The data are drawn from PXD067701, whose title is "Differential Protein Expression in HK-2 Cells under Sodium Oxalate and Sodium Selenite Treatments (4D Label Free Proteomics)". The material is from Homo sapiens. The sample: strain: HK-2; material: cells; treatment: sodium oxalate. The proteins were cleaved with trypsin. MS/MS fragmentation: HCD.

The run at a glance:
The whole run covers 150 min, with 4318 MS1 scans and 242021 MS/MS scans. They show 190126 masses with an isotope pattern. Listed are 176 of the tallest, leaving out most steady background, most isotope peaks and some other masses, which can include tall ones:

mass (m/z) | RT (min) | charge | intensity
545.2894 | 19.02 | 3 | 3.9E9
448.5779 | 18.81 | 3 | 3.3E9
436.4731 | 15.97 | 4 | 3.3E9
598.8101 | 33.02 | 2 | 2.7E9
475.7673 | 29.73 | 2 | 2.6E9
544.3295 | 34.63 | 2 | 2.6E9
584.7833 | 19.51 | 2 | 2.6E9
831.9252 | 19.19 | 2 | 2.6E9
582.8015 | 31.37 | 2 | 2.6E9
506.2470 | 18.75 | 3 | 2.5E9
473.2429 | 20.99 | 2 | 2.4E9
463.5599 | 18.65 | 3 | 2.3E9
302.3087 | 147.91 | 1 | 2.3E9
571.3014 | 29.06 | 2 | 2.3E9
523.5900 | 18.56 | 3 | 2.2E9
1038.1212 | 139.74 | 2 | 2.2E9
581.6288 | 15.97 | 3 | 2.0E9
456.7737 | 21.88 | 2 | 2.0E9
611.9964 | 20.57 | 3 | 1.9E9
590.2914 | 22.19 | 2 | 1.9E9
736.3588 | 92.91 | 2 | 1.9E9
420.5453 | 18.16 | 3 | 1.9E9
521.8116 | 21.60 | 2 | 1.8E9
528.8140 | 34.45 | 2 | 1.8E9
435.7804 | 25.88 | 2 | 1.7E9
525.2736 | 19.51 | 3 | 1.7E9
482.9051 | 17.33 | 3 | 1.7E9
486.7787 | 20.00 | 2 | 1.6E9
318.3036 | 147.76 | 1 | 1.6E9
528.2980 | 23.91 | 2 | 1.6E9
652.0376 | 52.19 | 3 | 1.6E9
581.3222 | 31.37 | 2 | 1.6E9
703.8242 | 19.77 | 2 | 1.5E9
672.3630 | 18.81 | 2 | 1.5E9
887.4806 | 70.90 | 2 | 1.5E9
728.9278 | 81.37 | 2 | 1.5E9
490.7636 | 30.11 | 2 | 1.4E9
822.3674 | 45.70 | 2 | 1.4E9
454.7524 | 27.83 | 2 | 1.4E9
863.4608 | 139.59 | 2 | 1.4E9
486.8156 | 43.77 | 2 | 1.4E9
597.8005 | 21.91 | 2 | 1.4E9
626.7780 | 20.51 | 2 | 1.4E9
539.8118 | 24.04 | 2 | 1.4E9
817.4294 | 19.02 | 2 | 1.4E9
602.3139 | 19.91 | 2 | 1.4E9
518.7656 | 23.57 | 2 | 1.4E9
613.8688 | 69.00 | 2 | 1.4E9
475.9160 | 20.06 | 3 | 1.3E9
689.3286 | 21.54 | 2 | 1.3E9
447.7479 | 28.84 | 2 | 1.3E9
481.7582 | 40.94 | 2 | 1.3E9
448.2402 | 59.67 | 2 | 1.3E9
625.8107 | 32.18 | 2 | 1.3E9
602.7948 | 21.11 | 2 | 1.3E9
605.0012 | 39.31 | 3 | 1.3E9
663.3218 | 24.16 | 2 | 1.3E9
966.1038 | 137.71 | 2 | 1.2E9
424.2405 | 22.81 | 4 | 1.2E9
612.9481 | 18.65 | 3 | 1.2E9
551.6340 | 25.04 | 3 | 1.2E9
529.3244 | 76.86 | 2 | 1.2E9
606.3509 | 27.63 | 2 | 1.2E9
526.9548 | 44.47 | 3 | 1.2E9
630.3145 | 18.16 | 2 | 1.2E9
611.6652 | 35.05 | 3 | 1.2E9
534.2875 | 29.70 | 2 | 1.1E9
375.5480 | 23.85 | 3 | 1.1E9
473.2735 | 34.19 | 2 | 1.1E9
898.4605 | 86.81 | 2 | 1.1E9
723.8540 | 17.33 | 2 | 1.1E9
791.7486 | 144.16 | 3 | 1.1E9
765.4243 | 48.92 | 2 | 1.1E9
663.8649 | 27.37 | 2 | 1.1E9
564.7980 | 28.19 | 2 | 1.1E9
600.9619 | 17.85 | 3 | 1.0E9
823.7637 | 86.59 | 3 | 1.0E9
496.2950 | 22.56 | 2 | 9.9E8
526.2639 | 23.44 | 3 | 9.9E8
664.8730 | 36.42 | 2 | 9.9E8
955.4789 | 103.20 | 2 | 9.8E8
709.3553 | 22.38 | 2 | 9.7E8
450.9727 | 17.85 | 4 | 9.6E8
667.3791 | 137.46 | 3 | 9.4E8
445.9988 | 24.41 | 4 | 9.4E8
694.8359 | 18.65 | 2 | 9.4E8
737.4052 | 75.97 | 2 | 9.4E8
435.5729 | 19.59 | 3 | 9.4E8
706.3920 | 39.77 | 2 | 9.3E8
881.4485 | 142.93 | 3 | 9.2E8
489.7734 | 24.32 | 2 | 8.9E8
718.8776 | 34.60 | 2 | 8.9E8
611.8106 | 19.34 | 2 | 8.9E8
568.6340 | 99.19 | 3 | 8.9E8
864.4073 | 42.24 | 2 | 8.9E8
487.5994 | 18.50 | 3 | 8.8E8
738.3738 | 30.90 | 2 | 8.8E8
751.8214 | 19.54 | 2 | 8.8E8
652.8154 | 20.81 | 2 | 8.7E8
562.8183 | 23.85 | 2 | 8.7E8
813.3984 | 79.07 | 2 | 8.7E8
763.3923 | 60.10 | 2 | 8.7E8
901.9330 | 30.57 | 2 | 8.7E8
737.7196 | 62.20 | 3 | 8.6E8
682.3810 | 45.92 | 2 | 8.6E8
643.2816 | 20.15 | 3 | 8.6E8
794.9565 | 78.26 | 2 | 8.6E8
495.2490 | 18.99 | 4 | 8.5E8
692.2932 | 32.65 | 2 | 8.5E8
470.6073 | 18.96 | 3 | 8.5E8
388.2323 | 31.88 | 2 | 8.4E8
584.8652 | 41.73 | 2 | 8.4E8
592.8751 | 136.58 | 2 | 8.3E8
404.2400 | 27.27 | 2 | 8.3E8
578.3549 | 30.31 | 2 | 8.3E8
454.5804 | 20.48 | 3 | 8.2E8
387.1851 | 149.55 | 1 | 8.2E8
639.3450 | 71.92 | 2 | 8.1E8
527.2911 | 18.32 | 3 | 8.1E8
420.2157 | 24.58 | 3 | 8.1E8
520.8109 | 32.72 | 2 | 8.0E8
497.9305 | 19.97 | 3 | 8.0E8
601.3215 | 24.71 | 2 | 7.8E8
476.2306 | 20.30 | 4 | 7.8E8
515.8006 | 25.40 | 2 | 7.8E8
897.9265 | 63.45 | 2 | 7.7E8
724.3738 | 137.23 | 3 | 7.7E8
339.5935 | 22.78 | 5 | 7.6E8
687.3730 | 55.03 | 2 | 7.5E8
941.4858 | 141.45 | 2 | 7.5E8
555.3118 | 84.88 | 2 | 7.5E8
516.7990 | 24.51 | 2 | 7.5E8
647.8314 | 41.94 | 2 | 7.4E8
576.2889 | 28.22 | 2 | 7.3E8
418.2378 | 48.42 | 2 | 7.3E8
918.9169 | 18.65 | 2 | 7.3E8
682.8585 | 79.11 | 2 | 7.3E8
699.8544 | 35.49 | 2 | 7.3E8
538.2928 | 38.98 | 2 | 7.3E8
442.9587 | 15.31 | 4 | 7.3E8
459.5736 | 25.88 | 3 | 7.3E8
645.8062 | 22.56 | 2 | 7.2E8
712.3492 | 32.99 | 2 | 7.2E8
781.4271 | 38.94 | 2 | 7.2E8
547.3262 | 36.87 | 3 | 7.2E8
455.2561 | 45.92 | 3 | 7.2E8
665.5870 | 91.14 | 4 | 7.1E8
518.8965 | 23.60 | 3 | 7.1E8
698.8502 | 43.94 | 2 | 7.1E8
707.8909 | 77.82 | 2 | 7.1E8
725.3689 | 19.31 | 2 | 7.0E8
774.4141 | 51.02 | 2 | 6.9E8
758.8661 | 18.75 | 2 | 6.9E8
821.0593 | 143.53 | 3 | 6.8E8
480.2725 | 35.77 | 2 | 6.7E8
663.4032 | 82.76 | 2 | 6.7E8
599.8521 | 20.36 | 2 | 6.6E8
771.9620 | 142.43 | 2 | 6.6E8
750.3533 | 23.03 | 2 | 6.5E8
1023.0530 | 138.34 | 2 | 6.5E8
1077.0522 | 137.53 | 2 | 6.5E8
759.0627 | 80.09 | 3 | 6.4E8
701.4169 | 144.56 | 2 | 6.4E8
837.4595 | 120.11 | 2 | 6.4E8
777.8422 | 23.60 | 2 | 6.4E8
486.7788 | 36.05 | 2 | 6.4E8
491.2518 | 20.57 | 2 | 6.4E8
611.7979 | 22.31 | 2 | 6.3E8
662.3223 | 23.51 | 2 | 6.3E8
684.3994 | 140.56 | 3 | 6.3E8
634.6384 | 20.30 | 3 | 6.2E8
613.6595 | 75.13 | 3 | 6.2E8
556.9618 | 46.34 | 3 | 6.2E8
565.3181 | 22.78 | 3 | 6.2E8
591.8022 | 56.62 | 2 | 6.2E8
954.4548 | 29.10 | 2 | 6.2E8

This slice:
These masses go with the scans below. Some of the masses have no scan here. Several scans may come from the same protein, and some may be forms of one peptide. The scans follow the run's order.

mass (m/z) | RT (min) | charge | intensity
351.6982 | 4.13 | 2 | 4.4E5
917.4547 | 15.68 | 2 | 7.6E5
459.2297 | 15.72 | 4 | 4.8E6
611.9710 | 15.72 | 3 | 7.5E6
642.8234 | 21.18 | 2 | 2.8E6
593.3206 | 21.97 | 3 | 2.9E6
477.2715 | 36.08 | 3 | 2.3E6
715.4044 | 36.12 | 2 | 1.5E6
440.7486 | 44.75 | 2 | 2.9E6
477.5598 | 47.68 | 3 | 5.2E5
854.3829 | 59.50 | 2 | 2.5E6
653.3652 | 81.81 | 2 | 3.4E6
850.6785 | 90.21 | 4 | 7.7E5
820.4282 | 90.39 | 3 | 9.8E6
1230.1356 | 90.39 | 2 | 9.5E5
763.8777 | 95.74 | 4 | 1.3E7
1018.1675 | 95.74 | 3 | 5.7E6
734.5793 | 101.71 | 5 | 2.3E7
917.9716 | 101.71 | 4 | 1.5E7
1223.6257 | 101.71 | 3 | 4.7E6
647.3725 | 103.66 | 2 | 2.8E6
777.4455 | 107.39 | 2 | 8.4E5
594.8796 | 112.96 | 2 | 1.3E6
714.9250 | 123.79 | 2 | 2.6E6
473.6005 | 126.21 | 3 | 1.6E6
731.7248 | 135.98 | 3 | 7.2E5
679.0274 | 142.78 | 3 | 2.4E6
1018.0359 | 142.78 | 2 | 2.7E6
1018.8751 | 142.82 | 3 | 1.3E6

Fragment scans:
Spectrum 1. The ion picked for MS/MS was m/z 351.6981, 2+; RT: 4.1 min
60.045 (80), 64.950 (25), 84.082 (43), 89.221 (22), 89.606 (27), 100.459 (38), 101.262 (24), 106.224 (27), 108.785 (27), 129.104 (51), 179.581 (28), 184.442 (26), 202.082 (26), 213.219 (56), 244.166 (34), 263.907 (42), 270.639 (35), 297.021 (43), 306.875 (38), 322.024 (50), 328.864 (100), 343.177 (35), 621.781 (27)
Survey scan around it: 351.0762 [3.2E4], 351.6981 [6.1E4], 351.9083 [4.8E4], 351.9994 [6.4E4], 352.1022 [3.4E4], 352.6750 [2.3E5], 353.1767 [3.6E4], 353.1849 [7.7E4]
Matches: {"GGSEKPK": "70%"}
Ions assigned: 60.045 is immonium S, 129.104 is y1-H2O, 84.082 is immonium K-NH3, 343.177 is parent-NH3(2+), 244.166 is y2, 202.082 is b3

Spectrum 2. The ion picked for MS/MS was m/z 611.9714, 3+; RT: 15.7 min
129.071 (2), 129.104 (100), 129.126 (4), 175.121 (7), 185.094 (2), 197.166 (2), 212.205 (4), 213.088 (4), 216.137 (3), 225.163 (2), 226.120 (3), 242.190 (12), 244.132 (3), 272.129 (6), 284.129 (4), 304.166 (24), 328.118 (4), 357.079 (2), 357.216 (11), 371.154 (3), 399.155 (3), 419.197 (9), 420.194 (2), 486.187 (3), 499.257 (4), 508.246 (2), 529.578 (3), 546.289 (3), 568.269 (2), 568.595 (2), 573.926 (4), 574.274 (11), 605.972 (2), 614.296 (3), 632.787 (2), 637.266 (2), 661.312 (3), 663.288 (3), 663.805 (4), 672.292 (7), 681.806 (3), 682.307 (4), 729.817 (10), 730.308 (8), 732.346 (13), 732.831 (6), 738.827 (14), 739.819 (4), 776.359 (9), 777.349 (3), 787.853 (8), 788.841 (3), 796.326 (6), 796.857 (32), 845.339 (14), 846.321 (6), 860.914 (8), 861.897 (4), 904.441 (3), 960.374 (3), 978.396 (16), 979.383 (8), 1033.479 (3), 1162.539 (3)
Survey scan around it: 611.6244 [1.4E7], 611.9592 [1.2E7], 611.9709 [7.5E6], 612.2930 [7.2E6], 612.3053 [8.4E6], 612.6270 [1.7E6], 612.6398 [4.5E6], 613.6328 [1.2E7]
Matches: {"LKETAEEEKDDLEER": "99%"}
Ions assigned: 796.857 is y13(2+), 304.166 is y2, 732.346 is y12(2+), 242.190 is b2, 574.274 is y14(3+), 776.359 is y6, 787.853 is y13-H2O(2+), 860.914 is y14(2+), 175.121 is y1, 682.307 is y11(2+) iso1, 661.312 is y5, 1033.479 is y8, 904.441 is y7, 681.806 is y11(2+), 546.289 is y4, 1162.539 is y9, 508.246 is y8-H2O(2+), 605.972 is parent-H2O(3+), 225.163 is b2-NH3

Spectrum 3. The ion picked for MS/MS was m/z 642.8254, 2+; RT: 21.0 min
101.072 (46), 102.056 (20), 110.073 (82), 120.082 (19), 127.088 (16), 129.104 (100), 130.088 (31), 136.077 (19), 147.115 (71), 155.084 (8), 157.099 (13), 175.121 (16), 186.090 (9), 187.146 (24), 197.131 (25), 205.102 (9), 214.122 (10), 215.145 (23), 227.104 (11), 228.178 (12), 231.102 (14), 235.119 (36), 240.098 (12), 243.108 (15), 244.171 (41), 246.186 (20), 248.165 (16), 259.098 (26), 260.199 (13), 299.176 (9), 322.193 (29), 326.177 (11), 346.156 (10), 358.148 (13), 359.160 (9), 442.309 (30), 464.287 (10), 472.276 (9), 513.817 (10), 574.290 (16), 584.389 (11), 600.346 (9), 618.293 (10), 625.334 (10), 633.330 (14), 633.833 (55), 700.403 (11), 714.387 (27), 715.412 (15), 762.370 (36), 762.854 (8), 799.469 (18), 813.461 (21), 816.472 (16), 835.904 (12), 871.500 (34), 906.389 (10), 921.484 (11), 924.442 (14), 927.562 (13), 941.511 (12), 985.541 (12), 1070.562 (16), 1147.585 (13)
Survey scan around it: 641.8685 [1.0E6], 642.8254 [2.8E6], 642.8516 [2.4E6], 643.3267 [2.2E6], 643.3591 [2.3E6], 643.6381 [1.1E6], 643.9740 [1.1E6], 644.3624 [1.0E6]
Matches: {"HPEMSNLDLTK": "99%"}
Ions assigned: 129.104 is y1-H2O, 110.073 is immonium H, 147.115 is y1, 235.119 is b2, 130.088 is y1-NH3, 102.056 is immonium E, 248.165 is y2, 574.290 is y10(2+), 1147.585 is y10, 358.148 is int(PEM), 921.484 is y8, 346.156 is b3-H2O, 906.389 is b8-H2O

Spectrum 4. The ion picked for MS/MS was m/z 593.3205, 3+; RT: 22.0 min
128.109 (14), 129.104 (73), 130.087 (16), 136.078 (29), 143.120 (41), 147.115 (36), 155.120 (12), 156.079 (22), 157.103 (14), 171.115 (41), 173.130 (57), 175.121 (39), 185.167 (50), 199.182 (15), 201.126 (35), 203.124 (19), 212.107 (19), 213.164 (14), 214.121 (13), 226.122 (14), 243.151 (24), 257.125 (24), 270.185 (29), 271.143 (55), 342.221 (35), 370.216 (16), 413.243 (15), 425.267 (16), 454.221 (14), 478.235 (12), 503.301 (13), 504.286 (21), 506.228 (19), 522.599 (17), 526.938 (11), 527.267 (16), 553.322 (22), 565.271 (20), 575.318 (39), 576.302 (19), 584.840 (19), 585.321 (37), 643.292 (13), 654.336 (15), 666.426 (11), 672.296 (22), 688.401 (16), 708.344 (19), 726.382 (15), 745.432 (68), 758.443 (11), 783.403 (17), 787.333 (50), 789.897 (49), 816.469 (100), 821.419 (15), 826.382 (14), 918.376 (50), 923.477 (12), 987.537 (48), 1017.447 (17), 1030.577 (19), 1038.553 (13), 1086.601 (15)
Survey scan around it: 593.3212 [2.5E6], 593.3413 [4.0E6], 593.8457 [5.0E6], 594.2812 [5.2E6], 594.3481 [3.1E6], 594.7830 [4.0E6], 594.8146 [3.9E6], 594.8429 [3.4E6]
Matches: {"LVPNNTTDQELQHIR": "75%"}
Ions assigned: 185.167 is a2, 175.121 is y1, 553.322 is y4, 522.599 is y13(3+), 783.403 is y13(2+), 425.267 is y3, 213.164 is b2, 1038.553 is y8, 666.426 is y5

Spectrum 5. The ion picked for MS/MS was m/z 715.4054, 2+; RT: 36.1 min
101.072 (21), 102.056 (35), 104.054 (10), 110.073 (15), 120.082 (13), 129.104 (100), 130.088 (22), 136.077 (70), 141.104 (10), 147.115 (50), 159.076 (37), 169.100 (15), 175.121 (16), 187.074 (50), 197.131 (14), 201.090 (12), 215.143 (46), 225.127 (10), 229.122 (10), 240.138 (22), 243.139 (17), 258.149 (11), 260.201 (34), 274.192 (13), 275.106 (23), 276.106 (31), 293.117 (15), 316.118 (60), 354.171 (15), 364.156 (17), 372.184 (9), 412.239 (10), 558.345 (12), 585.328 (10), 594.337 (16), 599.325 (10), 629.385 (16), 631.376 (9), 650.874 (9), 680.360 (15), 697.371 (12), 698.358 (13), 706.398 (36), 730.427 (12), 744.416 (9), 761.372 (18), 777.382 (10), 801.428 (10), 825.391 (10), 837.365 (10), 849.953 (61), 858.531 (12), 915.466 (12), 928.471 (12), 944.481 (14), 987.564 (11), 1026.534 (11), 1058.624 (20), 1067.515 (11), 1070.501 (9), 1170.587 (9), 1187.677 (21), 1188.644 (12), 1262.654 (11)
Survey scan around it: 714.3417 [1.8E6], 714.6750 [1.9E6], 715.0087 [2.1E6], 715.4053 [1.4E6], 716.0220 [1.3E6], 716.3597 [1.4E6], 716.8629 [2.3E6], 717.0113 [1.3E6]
Matches: {"EIEAEKVELELK": "99%"}
Ions assigned: 129.104 is y1-H2O, 147.115 is y1, 215.143 is a2, 706.398 is parent-H2O(2+), 102.056 is a1, 260.201 is y2, 130.088 is y1-NH3, 1187.677 is y10, 1058.624 is y9, 243.139 is b2, 594.337 is y10(2+), 354.171 is b3-H2O, 928.471 is b8, 730.427 is y6, 858.531 is y7, 987.564 is y8, 585.328 is y10-H2O(2+), 225.127 is b2-H2O, 631.376 is y5, 650.874 is y11(2+), 372.184 is b3, 1170.587 is b10
Probable co-eluting peptide: DAEMPATEKDLAEDAPWKK (3+), giving 187.074 is b2, 316.118 is b3, 558.345 is y4, 629.385 is y5, 744.416 is y6

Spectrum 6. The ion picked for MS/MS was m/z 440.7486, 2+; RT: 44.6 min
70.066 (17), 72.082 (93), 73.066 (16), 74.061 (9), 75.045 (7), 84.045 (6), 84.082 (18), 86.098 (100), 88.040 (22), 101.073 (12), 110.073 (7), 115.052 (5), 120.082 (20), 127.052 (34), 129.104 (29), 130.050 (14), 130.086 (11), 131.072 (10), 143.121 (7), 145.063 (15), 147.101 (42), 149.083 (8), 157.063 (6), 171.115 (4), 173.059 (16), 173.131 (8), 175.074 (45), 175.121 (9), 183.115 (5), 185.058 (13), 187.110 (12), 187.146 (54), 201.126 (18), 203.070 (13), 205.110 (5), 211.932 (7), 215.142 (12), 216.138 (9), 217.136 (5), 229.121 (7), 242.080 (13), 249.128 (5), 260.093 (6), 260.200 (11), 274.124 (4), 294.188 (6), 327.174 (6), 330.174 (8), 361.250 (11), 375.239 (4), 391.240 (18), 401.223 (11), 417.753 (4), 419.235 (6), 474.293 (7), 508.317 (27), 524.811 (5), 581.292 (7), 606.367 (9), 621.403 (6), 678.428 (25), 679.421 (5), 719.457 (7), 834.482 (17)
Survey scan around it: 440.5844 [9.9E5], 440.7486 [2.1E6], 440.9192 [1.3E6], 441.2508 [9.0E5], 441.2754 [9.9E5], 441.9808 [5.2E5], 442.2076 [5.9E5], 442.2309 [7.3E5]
Matches: {"DSGIFTIK": "99%"}
Ions assigned: 86.098 is immonium L/I, 175.074 is a2, 129.104 is y1-H2O, 508.317 is y4, 678.428 is y6, 88.040 is a1, 120.082 is immonium F, 84.082 is immonium K-NH3, 203.070 is b2, 185.058 is b2-H2O, 242.080 is b3-H2O, 361.250 is y3, 260.200 is y2, 130.086 is y1-NH3, 74.061 is immonium T, 621.403 is y5, 419.235 is int(GIFT), 260.093 is b3

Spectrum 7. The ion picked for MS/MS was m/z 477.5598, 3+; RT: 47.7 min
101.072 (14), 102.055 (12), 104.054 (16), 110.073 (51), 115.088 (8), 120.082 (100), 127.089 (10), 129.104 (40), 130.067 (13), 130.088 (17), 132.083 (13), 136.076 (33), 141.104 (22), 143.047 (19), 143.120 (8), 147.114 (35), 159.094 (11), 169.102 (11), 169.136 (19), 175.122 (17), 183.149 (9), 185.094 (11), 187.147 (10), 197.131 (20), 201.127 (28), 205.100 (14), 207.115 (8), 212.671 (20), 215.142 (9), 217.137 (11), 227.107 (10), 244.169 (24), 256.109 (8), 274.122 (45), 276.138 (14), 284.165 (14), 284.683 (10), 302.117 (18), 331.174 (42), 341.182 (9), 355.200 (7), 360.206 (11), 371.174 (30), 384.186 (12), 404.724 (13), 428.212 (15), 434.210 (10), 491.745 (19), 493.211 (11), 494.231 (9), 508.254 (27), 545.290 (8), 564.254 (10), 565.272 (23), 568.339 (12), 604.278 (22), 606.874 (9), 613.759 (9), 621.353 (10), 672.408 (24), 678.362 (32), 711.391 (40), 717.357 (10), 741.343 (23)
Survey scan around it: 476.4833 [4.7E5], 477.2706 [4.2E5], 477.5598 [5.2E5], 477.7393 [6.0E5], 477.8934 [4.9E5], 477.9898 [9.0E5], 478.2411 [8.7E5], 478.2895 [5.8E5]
Matches: {"DWFGALHEDANR": "99%"}
Ions assigned: 120.082 is immonium F, 110.073 is immonium H, 274.122 is a2, 371.174 is y6(2+), 741.343 is y6, 565.272 is y10(2+), 604.278 is y5, 491.745 is y9(2+), 302.117 is b2, 175.122 is y1, 276.138 is int(FGA), 102.055 is immonium E, 360.206 is y3, 159.094 is immonium W

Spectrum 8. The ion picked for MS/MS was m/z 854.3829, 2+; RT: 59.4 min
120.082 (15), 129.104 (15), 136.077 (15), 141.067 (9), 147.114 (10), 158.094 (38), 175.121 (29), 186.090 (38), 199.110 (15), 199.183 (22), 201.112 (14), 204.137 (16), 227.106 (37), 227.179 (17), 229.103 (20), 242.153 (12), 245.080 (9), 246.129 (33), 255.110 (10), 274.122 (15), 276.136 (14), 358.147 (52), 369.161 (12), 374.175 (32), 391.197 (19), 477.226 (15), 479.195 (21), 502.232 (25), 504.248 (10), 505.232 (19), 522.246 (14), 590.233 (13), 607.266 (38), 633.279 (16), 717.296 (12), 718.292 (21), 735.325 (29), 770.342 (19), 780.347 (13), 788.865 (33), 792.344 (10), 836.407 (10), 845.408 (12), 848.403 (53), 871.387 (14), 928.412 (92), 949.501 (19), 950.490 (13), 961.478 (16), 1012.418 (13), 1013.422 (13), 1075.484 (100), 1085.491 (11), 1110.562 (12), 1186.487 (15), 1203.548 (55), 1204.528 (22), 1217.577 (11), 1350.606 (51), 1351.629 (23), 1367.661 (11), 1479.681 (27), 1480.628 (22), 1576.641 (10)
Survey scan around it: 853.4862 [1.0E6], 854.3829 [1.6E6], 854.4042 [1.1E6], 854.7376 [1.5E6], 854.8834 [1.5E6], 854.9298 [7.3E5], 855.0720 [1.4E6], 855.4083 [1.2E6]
Matches: {"MPEFQFGTYSESER": "99%"}
Ions assigned: 1075.484 is y9, 928.412 is y8, 1203.548 is y10, 358.147 is b3, 1350.606 is y11, 158.094 is y1-NH3, 607.266 is y5, 227.106 is int(PE), 788.865 is y13(2+), 374.175 is y3-NH3, 175.121 is y1, 502.232 is y4-H2O, 229.103 is b2, 770.342 is y6, 391.197 is y3, 633.279 is b5, 120.082 is immonium F, 199.110 is int(PE-CO), 136.077 is immonium Y, 871.387 is y7, 276.136 is int(FQ), 780.347 is b6

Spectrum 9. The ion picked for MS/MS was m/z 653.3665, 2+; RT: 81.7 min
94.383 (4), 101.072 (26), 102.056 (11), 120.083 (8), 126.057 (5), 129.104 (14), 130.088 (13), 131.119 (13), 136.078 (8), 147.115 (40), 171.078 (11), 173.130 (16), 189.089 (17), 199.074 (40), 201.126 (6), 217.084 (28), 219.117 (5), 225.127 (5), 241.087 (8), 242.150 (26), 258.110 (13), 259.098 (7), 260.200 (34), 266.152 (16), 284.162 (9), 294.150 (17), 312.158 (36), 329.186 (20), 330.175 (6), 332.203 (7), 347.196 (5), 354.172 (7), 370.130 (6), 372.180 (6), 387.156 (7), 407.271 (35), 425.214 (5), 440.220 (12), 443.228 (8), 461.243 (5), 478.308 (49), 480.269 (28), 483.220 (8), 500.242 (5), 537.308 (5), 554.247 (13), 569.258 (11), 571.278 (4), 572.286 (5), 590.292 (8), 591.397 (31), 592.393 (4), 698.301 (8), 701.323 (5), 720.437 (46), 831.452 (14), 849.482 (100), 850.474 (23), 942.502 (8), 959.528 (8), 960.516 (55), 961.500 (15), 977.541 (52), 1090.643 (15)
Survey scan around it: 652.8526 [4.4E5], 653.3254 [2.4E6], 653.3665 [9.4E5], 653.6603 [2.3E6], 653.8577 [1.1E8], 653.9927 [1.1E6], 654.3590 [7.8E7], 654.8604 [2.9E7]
Matches: {"KEAQEEIAFLK": "99%"}
Ions assigned: 849.482 is y7, 960.516 is y8-NH3, 977.541 is y8, 478.308 is y4, 720.437 is y6, 147.115 is y1, 312.158 is b3-NH3, 407.271 is y3, 260.200 is y2, 591.397 is y5, 480.269 is y8-H2O(2+), 101.072 is immonium Q, 329.186 is b3, 129.104 is y1-H2O, 258.110 is int(QE), 130.088 is y1-NH3, 440.220 is b4-NH3, 102.056 is immonium E, 569.258 is b5-NH3, 120.083 is immonium F, 959.528 is y8-H2O, 698.301 is b6-NH3, 387.156 is int(QEE), 354.172 is int(EEI-H2O), 332.203 is int(IAF), 372.180 is int(EEI), 461.243 is int(EIAF), 219.117 is int(AF), 500.242 is int(QEEI)

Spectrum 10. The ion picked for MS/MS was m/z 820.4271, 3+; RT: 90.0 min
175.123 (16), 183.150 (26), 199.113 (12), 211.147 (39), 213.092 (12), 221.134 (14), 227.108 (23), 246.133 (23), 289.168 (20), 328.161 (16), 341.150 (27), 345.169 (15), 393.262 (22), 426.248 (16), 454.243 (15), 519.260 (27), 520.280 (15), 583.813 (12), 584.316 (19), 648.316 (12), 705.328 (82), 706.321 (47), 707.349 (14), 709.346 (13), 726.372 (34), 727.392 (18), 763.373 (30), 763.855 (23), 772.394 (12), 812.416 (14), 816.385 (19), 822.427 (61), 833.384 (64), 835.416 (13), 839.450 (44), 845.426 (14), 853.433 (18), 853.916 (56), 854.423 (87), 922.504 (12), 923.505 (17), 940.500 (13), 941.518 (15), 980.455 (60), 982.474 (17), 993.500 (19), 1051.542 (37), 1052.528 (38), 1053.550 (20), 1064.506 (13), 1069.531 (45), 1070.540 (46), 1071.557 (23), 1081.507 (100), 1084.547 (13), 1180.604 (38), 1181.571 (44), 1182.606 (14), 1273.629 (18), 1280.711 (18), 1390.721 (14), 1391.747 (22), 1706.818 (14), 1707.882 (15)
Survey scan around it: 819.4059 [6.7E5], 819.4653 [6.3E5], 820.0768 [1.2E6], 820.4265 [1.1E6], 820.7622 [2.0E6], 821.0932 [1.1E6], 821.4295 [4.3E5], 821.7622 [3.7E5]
Matches: {"QLHEFAITEPLVTFQGETENR": "90%"}
Ions assigned: 1081.507 is y9, 705.328 is y6, 833.384 is y7, 822.427 is b7-NH3, 980.455 is y8, 1070.540 is b9 iso1, 1069.531 is b9, 839.450 is b7, 1052.528 is b9-NH3, 1051.542 is b9-H2O, 726.372 is b6, 519.260 is y4, 289.168 is y2, 175.123 is y1, 328.161 is b5(2+), 1390.721 is y12, 940.500 is b8, 709.346 is b6-NH3, 922.504 is b8-H2O, 583.813 is b10(2+)

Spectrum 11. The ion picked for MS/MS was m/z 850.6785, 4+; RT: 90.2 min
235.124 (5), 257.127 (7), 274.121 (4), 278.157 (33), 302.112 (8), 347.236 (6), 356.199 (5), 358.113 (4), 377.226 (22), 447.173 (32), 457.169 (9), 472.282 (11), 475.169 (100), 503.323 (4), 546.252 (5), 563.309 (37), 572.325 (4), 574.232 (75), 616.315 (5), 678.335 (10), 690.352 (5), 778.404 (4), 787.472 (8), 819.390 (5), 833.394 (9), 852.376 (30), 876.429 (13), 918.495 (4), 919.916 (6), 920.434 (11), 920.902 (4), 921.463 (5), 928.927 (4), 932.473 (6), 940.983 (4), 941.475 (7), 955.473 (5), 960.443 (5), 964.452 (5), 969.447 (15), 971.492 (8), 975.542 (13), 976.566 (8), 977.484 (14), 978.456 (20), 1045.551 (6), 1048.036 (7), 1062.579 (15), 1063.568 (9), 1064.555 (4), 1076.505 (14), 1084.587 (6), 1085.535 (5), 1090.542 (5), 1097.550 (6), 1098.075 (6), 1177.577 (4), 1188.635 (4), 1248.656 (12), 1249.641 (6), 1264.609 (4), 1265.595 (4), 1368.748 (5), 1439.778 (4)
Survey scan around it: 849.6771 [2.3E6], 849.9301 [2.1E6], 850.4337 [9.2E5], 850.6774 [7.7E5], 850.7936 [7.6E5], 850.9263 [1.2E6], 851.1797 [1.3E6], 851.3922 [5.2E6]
Matches: {"HPLSC[+57.0215]HGWVLGEHGDSSVPVWSGMNVAGVSLK": "90%"}
Ions assigned: 978.456 is b18(2+), 1062.579 is y11, 969.447 is b18-H2O(2+), 1076.505 is b20(2+), 975.542 is y10, 1248.656 is y12, 678.335 is b12-H2O(2+), 787.472 is y8, 1045.551 is y11-NH3, 919.916 is b17-H2O(2+), 347.236 is y3, 235.124 is b2, 616.315 is y12-NH3(2+), 503.323 is y5, 918.495 is y9, 928.927 is b17(2+)

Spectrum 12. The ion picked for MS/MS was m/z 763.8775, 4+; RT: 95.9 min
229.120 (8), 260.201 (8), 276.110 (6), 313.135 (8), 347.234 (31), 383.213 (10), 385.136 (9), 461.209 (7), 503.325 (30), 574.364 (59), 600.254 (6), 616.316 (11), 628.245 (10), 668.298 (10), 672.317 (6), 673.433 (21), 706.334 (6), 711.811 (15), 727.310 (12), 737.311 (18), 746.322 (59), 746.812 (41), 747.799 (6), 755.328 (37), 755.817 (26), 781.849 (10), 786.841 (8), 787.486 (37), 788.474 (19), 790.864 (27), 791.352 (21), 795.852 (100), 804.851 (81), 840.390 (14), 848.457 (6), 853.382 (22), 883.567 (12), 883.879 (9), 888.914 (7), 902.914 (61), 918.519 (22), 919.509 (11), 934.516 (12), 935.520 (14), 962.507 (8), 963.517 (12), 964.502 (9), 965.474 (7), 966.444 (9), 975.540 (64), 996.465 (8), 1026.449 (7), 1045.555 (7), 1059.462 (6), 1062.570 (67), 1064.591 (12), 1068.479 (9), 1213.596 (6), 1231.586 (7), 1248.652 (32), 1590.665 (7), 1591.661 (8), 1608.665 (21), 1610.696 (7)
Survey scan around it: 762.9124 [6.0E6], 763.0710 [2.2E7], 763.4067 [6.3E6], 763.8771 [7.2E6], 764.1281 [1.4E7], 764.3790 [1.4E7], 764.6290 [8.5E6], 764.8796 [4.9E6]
Relative to scan 11, the neutral mass is about 347.20 Da lighter. Recurring here: scan 11's y3, y5, y8, y10, y11 and y12. Shifted by that mass, divided by the ion's charge: scan 11's b17(2+) to 755.328 (b14(2+) here), b18(2+) to 804.851 (b15(2+) here), b20(2+) to 902.914 (b17(2+) here).
Matches: {"SC[+57.0215]HGWVLGEHGDSSVPVWSGMNVAGVSLK": "99%"}
Ions assigned: 795.852 is b15-H2O(2+), 804.851 is b15(2+), 1062.570 is y11, 975.540 is y10, 902.914 is b17(2+), 574.364 is y6, 746.322 is b14-H2O(2+), 787.486 is y8, 755.328 is b14(2+), 1248.652 is y12, 347.234 is y3, 503.325 is y5, 853.382 is b16(2+), 918.519 is y9, 673.433 is y7, 711.811 is b13(2+), 840.390 is b7, 727.310 is b6, 616.316 is y12-NH3(2+), 668.298 is b12(2+), 383.213 is int(PVW), 628.245 is b5, 385.136 is b3, 1591.661 is b15-H2O iso1, 260.201 is y2, 1590.665 is b15-H2O, 1026.449 is b9, 1045.555 is y11-NH3

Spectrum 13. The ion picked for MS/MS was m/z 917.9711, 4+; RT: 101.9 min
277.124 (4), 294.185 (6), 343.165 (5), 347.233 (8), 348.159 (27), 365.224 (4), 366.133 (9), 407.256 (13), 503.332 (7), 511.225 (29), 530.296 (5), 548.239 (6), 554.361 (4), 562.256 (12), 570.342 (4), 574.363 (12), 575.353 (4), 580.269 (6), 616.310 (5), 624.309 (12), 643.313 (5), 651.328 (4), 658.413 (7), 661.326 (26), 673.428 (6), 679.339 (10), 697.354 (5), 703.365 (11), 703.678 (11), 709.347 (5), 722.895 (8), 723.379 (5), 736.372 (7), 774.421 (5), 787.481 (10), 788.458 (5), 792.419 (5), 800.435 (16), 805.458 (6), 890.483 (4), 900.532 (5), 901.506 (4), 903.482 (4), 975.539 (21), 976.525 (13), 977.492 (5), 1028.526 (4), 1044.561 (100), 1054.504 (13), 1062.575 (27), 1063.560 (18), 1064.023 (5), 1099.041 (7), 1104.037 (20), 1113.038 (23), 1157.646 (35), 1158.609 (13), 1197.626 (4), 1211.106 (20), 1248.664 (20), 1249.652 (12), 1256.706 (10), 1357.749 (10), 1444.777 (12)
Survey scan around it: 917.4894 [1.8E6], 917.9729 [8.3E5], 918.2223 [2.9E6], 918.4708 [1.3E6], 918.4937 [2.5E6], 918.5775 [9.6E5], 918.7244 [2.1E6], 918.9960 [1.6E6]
Compared with scan 11, this peptide measures about 269.17 Da heavier. The peaks in common include that scan's y3, y5, y8, y10, y11 and y12. Moved by the same mass, divided by the ion's charge: that scan's b18(2+) to 1113.038 (b21(2+) here), b20(2+) to 1211.106 (b23(2+) here).
Matches: {"LGVHPLSC[+57.0215]HGWVLGEHGDSSVPVWSGMNVAGVSLK": "90%"}
Ions assigned: 1044.561 is y11-H2O, 1062.575 is y11, 1113.038 is b21(2+), 975.539 is y10, 1104.037 is b21-H2O(2+), 1211.106 is b23(2+), 1248.664 is y12, 1054.504 is b20-H2O(2+), 574.363 is y6, 1444.777 is y14, 787.481 is y8, 347.233 is y3, 722.895 is y14(2+), 503.332 is y5, 673.428 is y7, 616.310 is y12-NH3(2+), 709.347 is b20(3+), 651.328 is b18(3+)

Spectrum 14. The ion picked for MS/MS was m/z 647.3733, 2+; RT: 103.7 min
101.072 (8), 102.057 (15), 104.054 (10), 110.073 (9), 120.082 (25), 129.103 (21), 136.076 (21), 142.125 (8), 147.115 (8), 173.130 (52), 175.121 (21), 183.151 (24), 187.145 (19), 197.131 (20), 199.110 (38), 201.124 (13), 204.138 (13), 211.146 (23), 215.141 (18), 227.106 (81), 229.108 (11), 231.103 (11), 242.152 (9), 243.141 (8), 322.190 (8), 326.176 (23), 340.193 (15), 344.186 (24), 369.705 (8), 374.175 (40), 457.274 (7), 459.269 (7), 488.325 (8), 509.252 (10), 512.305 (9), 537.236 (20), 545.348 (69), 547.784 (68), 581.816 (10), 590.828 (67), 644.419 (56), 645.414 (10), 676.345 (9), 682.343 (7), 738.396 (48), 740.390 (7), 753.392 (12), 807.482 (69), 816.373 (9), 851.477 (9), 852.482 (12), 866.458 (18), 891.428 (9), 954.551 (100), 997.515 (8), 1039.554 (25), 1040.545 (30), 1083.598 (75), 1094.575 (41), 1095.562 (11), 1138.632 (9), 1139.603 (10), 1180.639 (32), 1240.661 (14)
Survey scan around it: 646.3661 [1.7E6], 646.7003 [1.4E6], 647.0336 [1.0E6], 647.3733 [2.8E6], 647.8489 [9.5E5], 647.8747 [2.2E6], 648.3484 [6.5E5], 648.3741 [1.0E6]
Matches: {"IPEFYVGSILR": "99%"}
Ions assigned: 954.551 is y8, 227.106 is int(PE), 1083.598 is y9, 545.348 is y5, 807.482 is y7, 590.828 is y10(2+), 644.419 is y6, 173.130 is int(SI-CO), 374.175 is int(PEF), 199.110 is int(PE-CO), 1180.639 is y10, 120.082 is immonium F, 183.151 is a2, 211.146 is b2, 136.076 is immonium Y, 175.121 is y1, 102.057 is immonium E, 340.193 is b3, 201.124 is int(SI), 581.816 is y10-H2O(2+), 488.325 is y4

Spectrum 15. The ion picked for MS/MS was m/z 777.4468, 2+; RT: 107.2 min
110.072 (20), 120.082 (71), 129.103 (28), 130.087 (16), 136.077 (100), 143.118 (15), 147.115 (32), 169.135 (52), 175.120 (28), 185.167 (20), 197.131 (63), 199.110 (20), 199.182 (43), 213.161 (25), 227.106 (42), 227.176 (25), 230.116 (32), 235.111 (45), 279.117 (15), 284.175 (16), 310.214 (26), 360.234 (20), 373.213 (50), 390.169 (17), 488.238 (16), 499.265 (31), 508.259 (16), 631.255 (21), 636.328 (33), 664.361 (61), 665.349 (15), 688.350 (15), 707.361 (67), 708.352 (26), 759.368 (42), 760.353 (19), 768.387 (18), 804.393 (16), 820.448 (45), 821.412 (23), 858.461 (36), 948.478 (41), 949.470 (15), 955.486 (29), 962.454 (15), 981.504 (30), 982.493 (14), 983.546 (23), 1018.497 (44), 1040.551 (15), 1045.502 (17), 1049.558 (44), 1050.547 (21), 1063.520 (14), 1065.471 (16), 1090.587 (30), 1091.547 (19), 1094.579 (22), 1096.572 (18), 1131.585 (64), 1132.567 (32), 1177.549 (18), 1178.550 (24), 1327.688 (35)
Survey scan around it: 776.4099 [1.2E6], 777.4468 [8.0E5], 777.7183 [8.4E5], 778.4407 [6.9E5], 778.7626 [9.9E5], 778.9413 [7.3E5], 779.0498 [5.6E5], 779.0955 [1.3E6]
Matches: {"ILPVLC[+57.0215]GLTVDPEK": "99%"}
Ions assigned: 1131.585 is y10, 664.361 is y12(2+), 373.213 is y3, 1018.497 is y9, 199.182 is a2, 858.461 is y8, 1327.688 is y12, 147.115 is y1, 129.103 is y1-H2O, 310.214 is int(LPV), 227.176 is b2, 130.087 is y1-NH3, 488.238 is y4, 688.350 is y6

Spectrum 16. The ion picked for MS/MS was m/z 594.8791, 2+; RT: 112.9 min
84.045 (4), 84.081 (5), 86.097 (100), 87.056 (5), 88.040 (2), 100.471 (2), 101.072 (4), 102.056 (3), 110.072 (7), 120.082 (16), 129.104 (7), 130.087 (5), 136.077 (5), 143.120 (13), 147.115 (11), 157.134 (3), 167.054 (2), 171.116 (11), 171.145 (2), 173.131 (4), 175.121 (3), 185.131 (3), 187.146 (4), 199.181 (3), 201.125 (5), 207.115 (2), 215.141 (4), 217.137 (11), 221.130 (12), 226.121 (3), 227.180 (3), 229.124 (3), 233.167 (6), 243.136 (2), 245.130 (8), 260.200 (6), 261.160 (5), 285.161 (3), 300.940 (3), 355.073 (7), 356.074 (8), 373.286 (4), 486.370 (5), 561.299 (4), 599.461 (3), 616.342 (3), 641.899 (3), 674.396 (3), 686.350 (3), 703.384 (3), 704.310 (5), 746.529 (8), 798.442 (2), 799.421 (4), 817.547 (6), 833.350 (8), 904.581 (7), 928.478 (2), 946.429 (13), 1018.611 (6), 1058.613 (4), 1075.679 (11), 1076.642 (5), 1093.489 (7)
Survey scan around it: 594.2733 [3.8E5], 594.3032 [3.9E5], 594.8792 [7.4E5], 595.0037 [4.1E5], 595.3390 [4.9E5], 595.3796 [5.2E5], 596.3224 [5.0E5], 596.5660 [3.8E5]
Matches: {"IGNSAFLLILK": "99%"}
Ions assigned: 86.097 is immonium L/I, 120.082 is immonium F, 143.120 is a2, 171.116 is b2, 1075.679 is y10, 147.115 is y1, 746.529 is y6, 904.581 is y8, 129.104 is y1-H2O, 260.200 is y2, 817.547 is y7, 84.081 is immonium K-NH3, 87.056 is immonium N, 130.087 is y1-NH3, 486.370 is y4, 1058.613 is y10-NH3, 373.286 is y3, 686.350 is b7-NH3, 227.180 is int(LL), 599.461 is y5, 199.181 is int(LL-CO), 703.384 is b7, 285.161 is b3, 798.442 is b8-H2O

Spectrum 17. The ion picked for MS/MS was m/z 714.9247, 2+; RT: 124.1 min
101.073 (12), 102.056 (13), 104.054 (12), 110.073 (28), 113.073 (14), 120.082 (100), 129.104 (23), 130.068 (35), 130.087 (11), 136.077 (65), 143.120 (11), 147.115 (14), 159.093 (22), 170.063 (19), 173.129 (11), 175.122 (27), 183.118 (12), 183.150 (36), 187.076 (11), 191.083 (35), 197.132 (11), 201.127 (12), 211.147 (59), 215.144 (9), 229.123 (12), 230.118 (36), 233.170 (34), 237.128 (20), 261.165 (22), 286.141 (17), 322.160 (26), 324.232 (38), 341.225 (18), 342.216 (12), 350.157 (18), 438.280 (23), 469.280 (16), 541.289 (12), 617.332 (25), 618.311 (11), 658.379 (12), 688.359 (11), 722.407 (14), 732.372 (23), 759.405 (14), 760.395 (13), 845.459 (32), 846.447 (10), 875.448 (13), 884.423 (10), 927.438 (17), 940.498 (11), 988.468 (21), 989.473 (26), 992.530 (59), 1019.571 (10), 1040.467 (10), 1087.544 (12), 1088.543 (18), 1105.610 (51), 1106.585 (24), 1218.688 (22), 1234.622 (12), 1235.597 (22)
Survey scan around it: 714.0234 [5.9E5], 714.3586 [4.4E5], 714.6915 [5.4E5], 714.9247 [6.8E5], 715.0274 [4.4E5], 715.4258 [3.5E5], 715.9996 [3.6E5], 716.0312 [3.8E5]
Matches: {"LPILFIDQLSNR": "99%"}
Ions assigned: 120.082 is immonium F, 992.530 is y8, 211.147 is b2, 1105.610 is y9, 324.232 is b3, 183.150 is a2, 845.459 is y7, 175.122 is y1, 732.372 is y6, 1218.688 is y10, 101.073 is immonium Q, 658.379 is y11(2+)

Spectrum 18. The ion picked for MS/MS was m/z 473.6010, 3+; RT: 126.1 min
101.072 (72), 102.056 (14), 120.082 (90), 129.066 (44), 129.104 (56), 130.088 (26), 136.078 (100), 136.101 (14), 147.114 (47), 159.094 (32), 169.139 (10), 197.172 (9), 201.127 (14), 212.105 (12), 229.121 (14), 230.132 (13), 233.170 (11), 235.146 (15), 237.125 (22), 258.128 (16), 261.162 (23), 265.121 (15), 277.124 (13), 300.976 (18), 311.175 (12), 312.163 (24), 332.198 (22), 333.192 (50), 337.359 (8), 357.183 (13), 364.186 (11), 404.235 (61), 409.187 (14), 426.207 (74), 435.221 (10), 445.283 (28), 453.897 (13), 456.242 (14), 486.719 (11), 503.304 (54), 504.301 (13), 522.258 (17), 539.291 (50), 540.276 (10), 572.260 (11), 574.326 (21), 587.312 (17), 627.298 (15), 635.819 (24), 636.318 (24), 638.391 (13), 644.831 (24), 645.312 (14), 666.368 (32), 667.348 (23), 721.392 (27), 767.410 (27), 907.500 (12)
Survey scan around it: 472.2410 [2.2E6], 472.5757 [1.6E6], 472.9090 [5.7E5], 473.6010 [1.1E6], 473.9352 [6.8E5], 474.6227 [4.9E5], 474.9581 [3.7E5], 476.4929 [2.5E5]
Matches: {"NPVDILTYVAWK": "99%"}
Ions assigned: 136.078 is immonium Y, 426.207 is b4, 404.235 is y3, 129.104 is y1-H2O, 503.304 is y4, 539.291 is b5, 333.192 is y2, 147.114 is y1, 666.368 is y5, 159.094 is immonium W, 767.410 is y6, 130.088 is y1-NH3, 522.258 is b5-NH3, 311.175 is b3, 212.105 is b2

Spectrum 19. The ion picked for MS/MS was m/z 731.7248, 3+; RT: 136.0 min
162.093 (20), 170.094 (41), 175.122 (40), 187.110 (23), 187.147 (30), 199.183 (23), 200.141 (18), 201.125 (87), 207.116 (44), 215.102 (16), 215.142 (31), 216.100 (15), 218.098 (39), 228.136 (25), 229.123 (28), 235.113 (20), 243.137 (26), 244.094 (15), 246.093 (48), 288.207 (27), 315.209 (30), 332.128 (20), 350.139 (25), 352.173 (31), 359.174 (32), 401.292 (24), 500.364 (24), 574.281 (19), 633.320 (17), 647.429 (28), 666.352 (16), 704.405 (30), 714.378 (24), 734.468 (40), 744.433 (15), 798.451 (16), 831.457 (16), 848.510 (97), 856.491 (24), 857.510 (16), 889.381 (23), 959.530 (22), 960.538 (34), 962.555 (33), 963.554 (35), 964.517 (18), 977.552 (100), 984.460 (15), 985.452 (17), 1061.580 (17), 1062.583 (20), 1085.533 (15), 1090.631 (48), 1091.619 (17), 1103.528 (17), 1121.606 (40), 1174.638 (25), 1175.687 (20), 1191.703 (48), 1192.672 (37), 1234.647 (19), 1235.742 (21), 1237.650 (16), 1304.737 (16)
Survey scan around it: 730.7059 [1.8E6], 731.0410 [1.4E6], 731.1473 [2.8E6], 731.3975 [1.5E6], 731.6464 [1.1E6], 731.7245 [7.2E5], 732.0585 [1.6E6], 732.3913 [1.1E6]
Matches: {"NMINTEEGITLENSFVLLR": "99%"}
Ions assigned: 977.552 is y8, 848.510 is y7, 246.093 is b2, 1191.703 is y10, 1090.631 is y9, 734.468 is y6, 175.122 is y1, 218.098 is a2, 960.538 is y8-NH3, 359.174 is b3, 647.429 is y5, 288.207 is y2, 1174.638 is y10-NH3, 401.292 is y3, 500.364 is y4, 889.381 is b8, 959.530 is y8-H2O, 574.281 is b5, 1103.528 is b10, 985.452 is b9-NH3, 984.460 is b9-H2O

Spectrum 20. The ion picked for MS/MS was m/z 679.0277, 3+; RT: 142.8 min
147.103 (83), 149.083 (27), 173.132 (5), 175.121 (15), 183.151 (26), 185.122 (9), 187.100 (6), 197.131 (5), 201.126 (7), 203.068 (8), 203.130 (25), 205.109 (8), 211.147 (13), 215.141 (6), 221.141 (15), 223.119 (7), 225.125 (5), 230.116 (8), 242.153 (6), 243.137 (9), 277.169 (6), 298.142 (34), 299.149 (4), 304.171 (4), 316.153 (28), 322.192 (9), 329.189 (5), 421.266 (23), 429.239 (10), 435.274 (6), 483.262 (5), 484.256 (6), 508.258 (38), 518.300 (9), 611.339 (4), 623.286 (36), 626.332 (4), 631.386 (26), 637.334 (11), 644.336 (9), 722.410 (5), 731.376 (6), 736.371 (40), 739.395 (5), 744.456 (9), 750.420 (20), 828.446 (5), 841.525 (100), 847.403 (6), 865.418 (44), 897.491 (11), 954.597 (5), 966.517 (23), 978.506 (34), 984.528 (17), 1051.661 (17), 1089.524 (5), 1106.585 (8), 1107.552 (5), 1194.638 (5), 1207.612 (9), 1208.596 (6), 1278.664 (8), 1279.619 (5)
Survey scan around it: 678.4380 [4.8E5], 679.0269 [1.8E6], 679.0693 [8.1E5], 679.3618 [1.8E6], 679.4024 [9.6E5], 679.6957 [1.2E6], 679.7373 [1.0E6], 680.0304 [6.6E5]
Matches: {"DSLIQSLATQLELDGFER": "99%"}
Ions assigned: 865.418 is y7, 736.371 is y6, 508.258 is y4, 623.286 is y5, 298.142 is b3-H2O, 978.506 is y8, 316.153 is b3, 175.121 is y1, 429.239 is b4, 1207.612 is y10, 644.336 is b6, 1278.664 is y11, 203.068 is b2, 847.403 is y7-H2O, 731.376 is y13-NH3(2+), 1089.524 is y9-NH3, 828.446 is b8

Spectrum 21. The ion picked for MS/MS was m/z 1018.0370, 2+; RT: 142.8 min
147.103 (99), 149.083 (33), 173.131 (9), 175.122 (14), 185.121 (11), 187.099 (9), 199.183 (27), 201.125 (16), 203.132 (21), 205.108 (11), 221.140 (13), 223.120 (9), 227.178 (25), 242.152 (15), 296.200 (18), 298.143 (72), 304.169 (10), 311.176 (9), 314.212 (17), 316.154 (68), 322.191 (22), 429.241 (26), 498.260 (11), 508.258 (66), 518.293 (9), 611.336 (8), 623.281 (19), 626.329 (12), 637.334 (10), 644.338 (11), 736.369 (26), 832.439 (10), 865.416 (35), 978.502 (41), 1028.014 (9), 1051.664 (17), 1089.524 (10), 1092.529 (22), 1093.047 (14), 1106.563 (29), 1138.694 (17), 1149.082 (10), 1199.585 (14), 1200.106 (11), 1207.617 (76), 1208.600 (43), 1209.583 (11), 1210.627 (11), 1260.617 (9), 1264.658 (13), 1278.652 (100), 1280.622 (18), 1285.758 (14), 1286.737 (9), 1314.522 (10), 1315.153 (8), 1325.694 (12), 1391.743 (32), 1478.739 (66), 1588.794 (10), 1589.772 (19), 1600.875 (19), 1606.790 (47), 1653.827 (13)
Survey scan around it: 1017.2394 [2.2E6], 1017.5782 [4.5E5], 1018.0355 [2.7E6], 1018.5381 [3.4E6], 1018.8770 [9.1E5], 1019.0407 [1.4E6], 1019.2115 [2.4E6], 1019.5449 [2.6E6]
Same neutral mass as scan 20, in a different charge state and at about the same time. Recurring here: scan 20's y1, y4, y5, y6, y7, y8, y10 and y11.
Matches: {"DSLIQSLATQLELDGFER": "99%"}
Ions assigned: 1278.652 is y11, 1207.617 is y10, 298.143 is b3-H2O, 316.154 is b3, 508.258 is y4, 978.502 is y8, 865.416 is y7, 1391.743 is y12, 1106.563 is y9, 199.183 is int(LI-CO), 736.369 is y6, 429.241 is b4, 227.178 is int(LI), 623.281 is y5, 296.200 is int(SLI-H2O), 314.212 is int(SLI), 201.125 is int(SL), 242.152 is int(IQ), 175.122 is y1, 626.329 is b6-H2O, 644.338 is b6, 304.169 is y2, 1089.524 is y9-NH3, 173.131 is int(SL-CO)

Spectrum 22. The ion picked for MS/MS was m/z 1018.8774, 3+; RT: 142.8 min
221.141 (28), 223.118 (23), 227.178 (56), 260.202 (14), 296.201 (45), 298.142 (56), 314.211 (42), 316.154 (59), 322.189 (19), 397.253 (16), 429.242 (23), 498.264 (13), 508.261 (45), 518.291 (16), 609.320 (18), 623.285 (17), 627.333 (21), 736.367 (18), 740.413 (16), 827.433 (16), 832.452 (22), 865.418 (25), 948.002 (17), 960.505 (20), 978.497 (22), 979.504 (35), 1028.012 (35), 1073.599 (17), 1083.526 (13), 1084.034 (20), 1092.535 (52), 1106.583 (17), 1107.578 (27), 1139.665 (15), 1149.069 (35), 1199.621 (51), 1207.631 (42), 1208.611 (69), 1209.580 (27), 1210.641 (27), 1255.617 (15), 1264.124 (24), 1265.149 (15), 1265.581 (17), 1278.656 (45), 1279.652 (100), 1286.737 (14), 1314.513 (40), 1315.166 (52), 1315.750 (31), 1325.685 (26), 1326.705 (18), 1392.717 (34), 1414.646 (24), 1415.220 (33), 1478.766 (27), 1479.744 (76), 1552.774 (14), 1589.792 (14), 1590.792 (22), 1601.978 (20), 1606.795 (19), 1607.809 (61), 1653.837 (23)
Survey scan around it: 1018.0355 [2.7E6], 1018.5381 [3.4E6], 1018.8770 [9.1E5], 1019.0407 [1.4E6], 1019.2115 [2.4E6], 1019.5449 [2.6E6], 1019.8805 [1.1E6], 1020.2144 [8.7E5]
Matches: {"ILSLTETIEC[+57.0215]LQTNIDHLQSQVEELK": "99%"}
Ions assigned: 227.178 is b2, 1092.535 is y18(2+), 1199.621 is y20(2+), 296.201 is b3-H2O, 314.211 is b3, 1028.012 is y17(2+), 1149.069 is y19(2+), 1210.641 is y10, 1325.685 is y11, 1264.124 is y21(2+), 1653.837 is y14, 832.452 is y7, 960.505 is y8, 1084.034 is y18-NH3(2+), 948.002 is y16(2+), 1073.599 is y9, 740.413 is b7-H2O, 518.291 is y4, 827.433 is y14(2+), 1255.617 is y21-NH3(2+), 1552.774 is y13, 260.202 is y2, 1083.526 is y18-H2O(2+)
Probable co-eluting peptide: DSLIQSLATQLELDGFER (2+), giving 316.154 is b3, 623.285 is y5, 736.367 is y6, 978.497 is y8, 1478.766 is y13

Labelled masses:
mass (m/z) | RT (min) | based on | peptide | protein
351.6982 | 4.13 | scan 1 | GGSEKPK (uncertain) | UBTF, if the peptide is right
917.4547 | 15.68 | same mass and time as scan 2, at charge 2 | LKETAEEEKDDLEER | GOLGB1
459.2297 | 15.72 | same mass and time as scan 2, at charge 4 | LKETAEEEKDDLEER | GOLGB1
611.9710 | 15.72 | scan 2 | LKETAEEEKDDLEER | GOLGB1
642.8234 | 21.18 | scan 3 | HPEMSNLDLTK | UBTF
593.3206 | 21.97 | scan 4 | LVPNNTTDQELQHIR (uncertain) | EIF6, if the peptide is right
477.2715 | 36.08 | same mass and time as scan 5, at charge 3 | EIEAEKVELELK | GOLGB1
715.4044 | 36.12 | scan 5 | EIEAEKVELELK | GOLGB1
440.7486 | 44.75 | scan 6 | DSGIFTIK | MAN2A1
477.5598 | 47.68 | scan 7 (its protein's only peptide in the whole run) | DWFGALHEDANR | SPOCK1 (rests on one peptide)
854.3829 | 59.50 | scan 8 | MPEFQFGTYSESER | CLPTM1L
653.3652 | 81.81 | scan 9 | KEAQEEIAFLK | GOLGB1
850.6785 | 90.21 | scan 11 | HPLSC[+57.0215]HGWVLGEHGDSSVPVWSGMNVAGVSLK | LDHA
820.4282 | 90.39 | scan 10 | QLHEFAITEPLVTFQGETENR | CEP55
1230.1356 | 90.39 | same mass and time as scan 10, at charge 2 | QLHEFAITEPLVTFQGETENR | CEP55
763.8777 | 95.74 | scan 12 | SC[+57.0215]HGWVLGEHGDSSVPVWSGMNVAGVSLK | LDHA
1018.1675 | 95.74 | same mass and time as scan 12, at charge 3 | SC[+57.0215]HGWVLGEHGDSSVPVWSGMNVAGVSLK | LDHA
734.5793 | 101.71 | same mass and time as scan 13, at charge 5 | LGVHPLSC[+57.0215]HGWVLGEHGDSSVPVWSGMNVAGVSLK | LDHA
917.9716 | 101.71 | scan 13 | LGVHPLSC[+57.0215]HGWVLGEHGDSSVPVWSGMNVAGVSLK | LDHA
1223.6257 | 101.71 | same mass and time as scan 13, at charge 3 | LGVHPLSC[+57.0215]HGWVLGEHGDSSVPVWSGMNVAGVSLK | LDHA
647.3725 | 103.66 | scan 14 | IPEFYVGSILR | MRPL19
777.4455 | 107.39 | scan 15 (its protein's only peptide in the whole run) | ILPVLC[+57.0215]GLTVDPEK | SCYL1 (rests on one peptide)
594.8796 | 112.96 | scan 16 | IGNSAFLLILK | MAN2A1
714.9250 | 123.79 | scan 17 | LPILFIDQLSNR | CLPTM1L
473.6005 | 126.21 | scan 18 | NPVDILTYVAWK | LDHA (or a close relative)
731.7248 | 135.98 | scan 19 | NMINTEEGITLENSFVLLR | MAN2A1
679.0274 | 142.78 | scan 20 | DSLIQSLATQLELDGFER | RAD50
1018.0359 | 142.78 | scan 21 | DSLIQSLATQLELDGFER | RAD50
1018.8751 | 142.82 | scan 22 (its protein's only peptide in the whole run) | ILSLTETIEC[+57.0215]LQTNIDHLQSQVEELK | CDR2 (rests on one peptide)

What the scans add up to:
- Scans 2, 5 and 9: 3 peptides of Golgin subfamily B member 1 (GOLGB1, Q14789). These scans cover residues 567-577, 1313-1324 and 1911-1925 of its 3259 residues.
- Scans 6, 16 and 19: 3 peptides of Alpha-mannosidase 2 (MAN2A1, Q16706). These scans cover residues 599-609 and 742-768 of its 1144 residues.
- Scans 8 and 17: 2 peptides of Lipid scramblase CLPTM1L (CLPTM1L, Q96KA5). These scans cover residues 210-221 and 378-391 of its 538 residues.
- Scans 11, 12, 13 and 18: 4 peptides of L-lactate dehydrogenase A chain (LDHA, P00338). These scans cover residues 138-149 and 178-212 of its 332 residues. 1 of the peptides could also come from a close relative.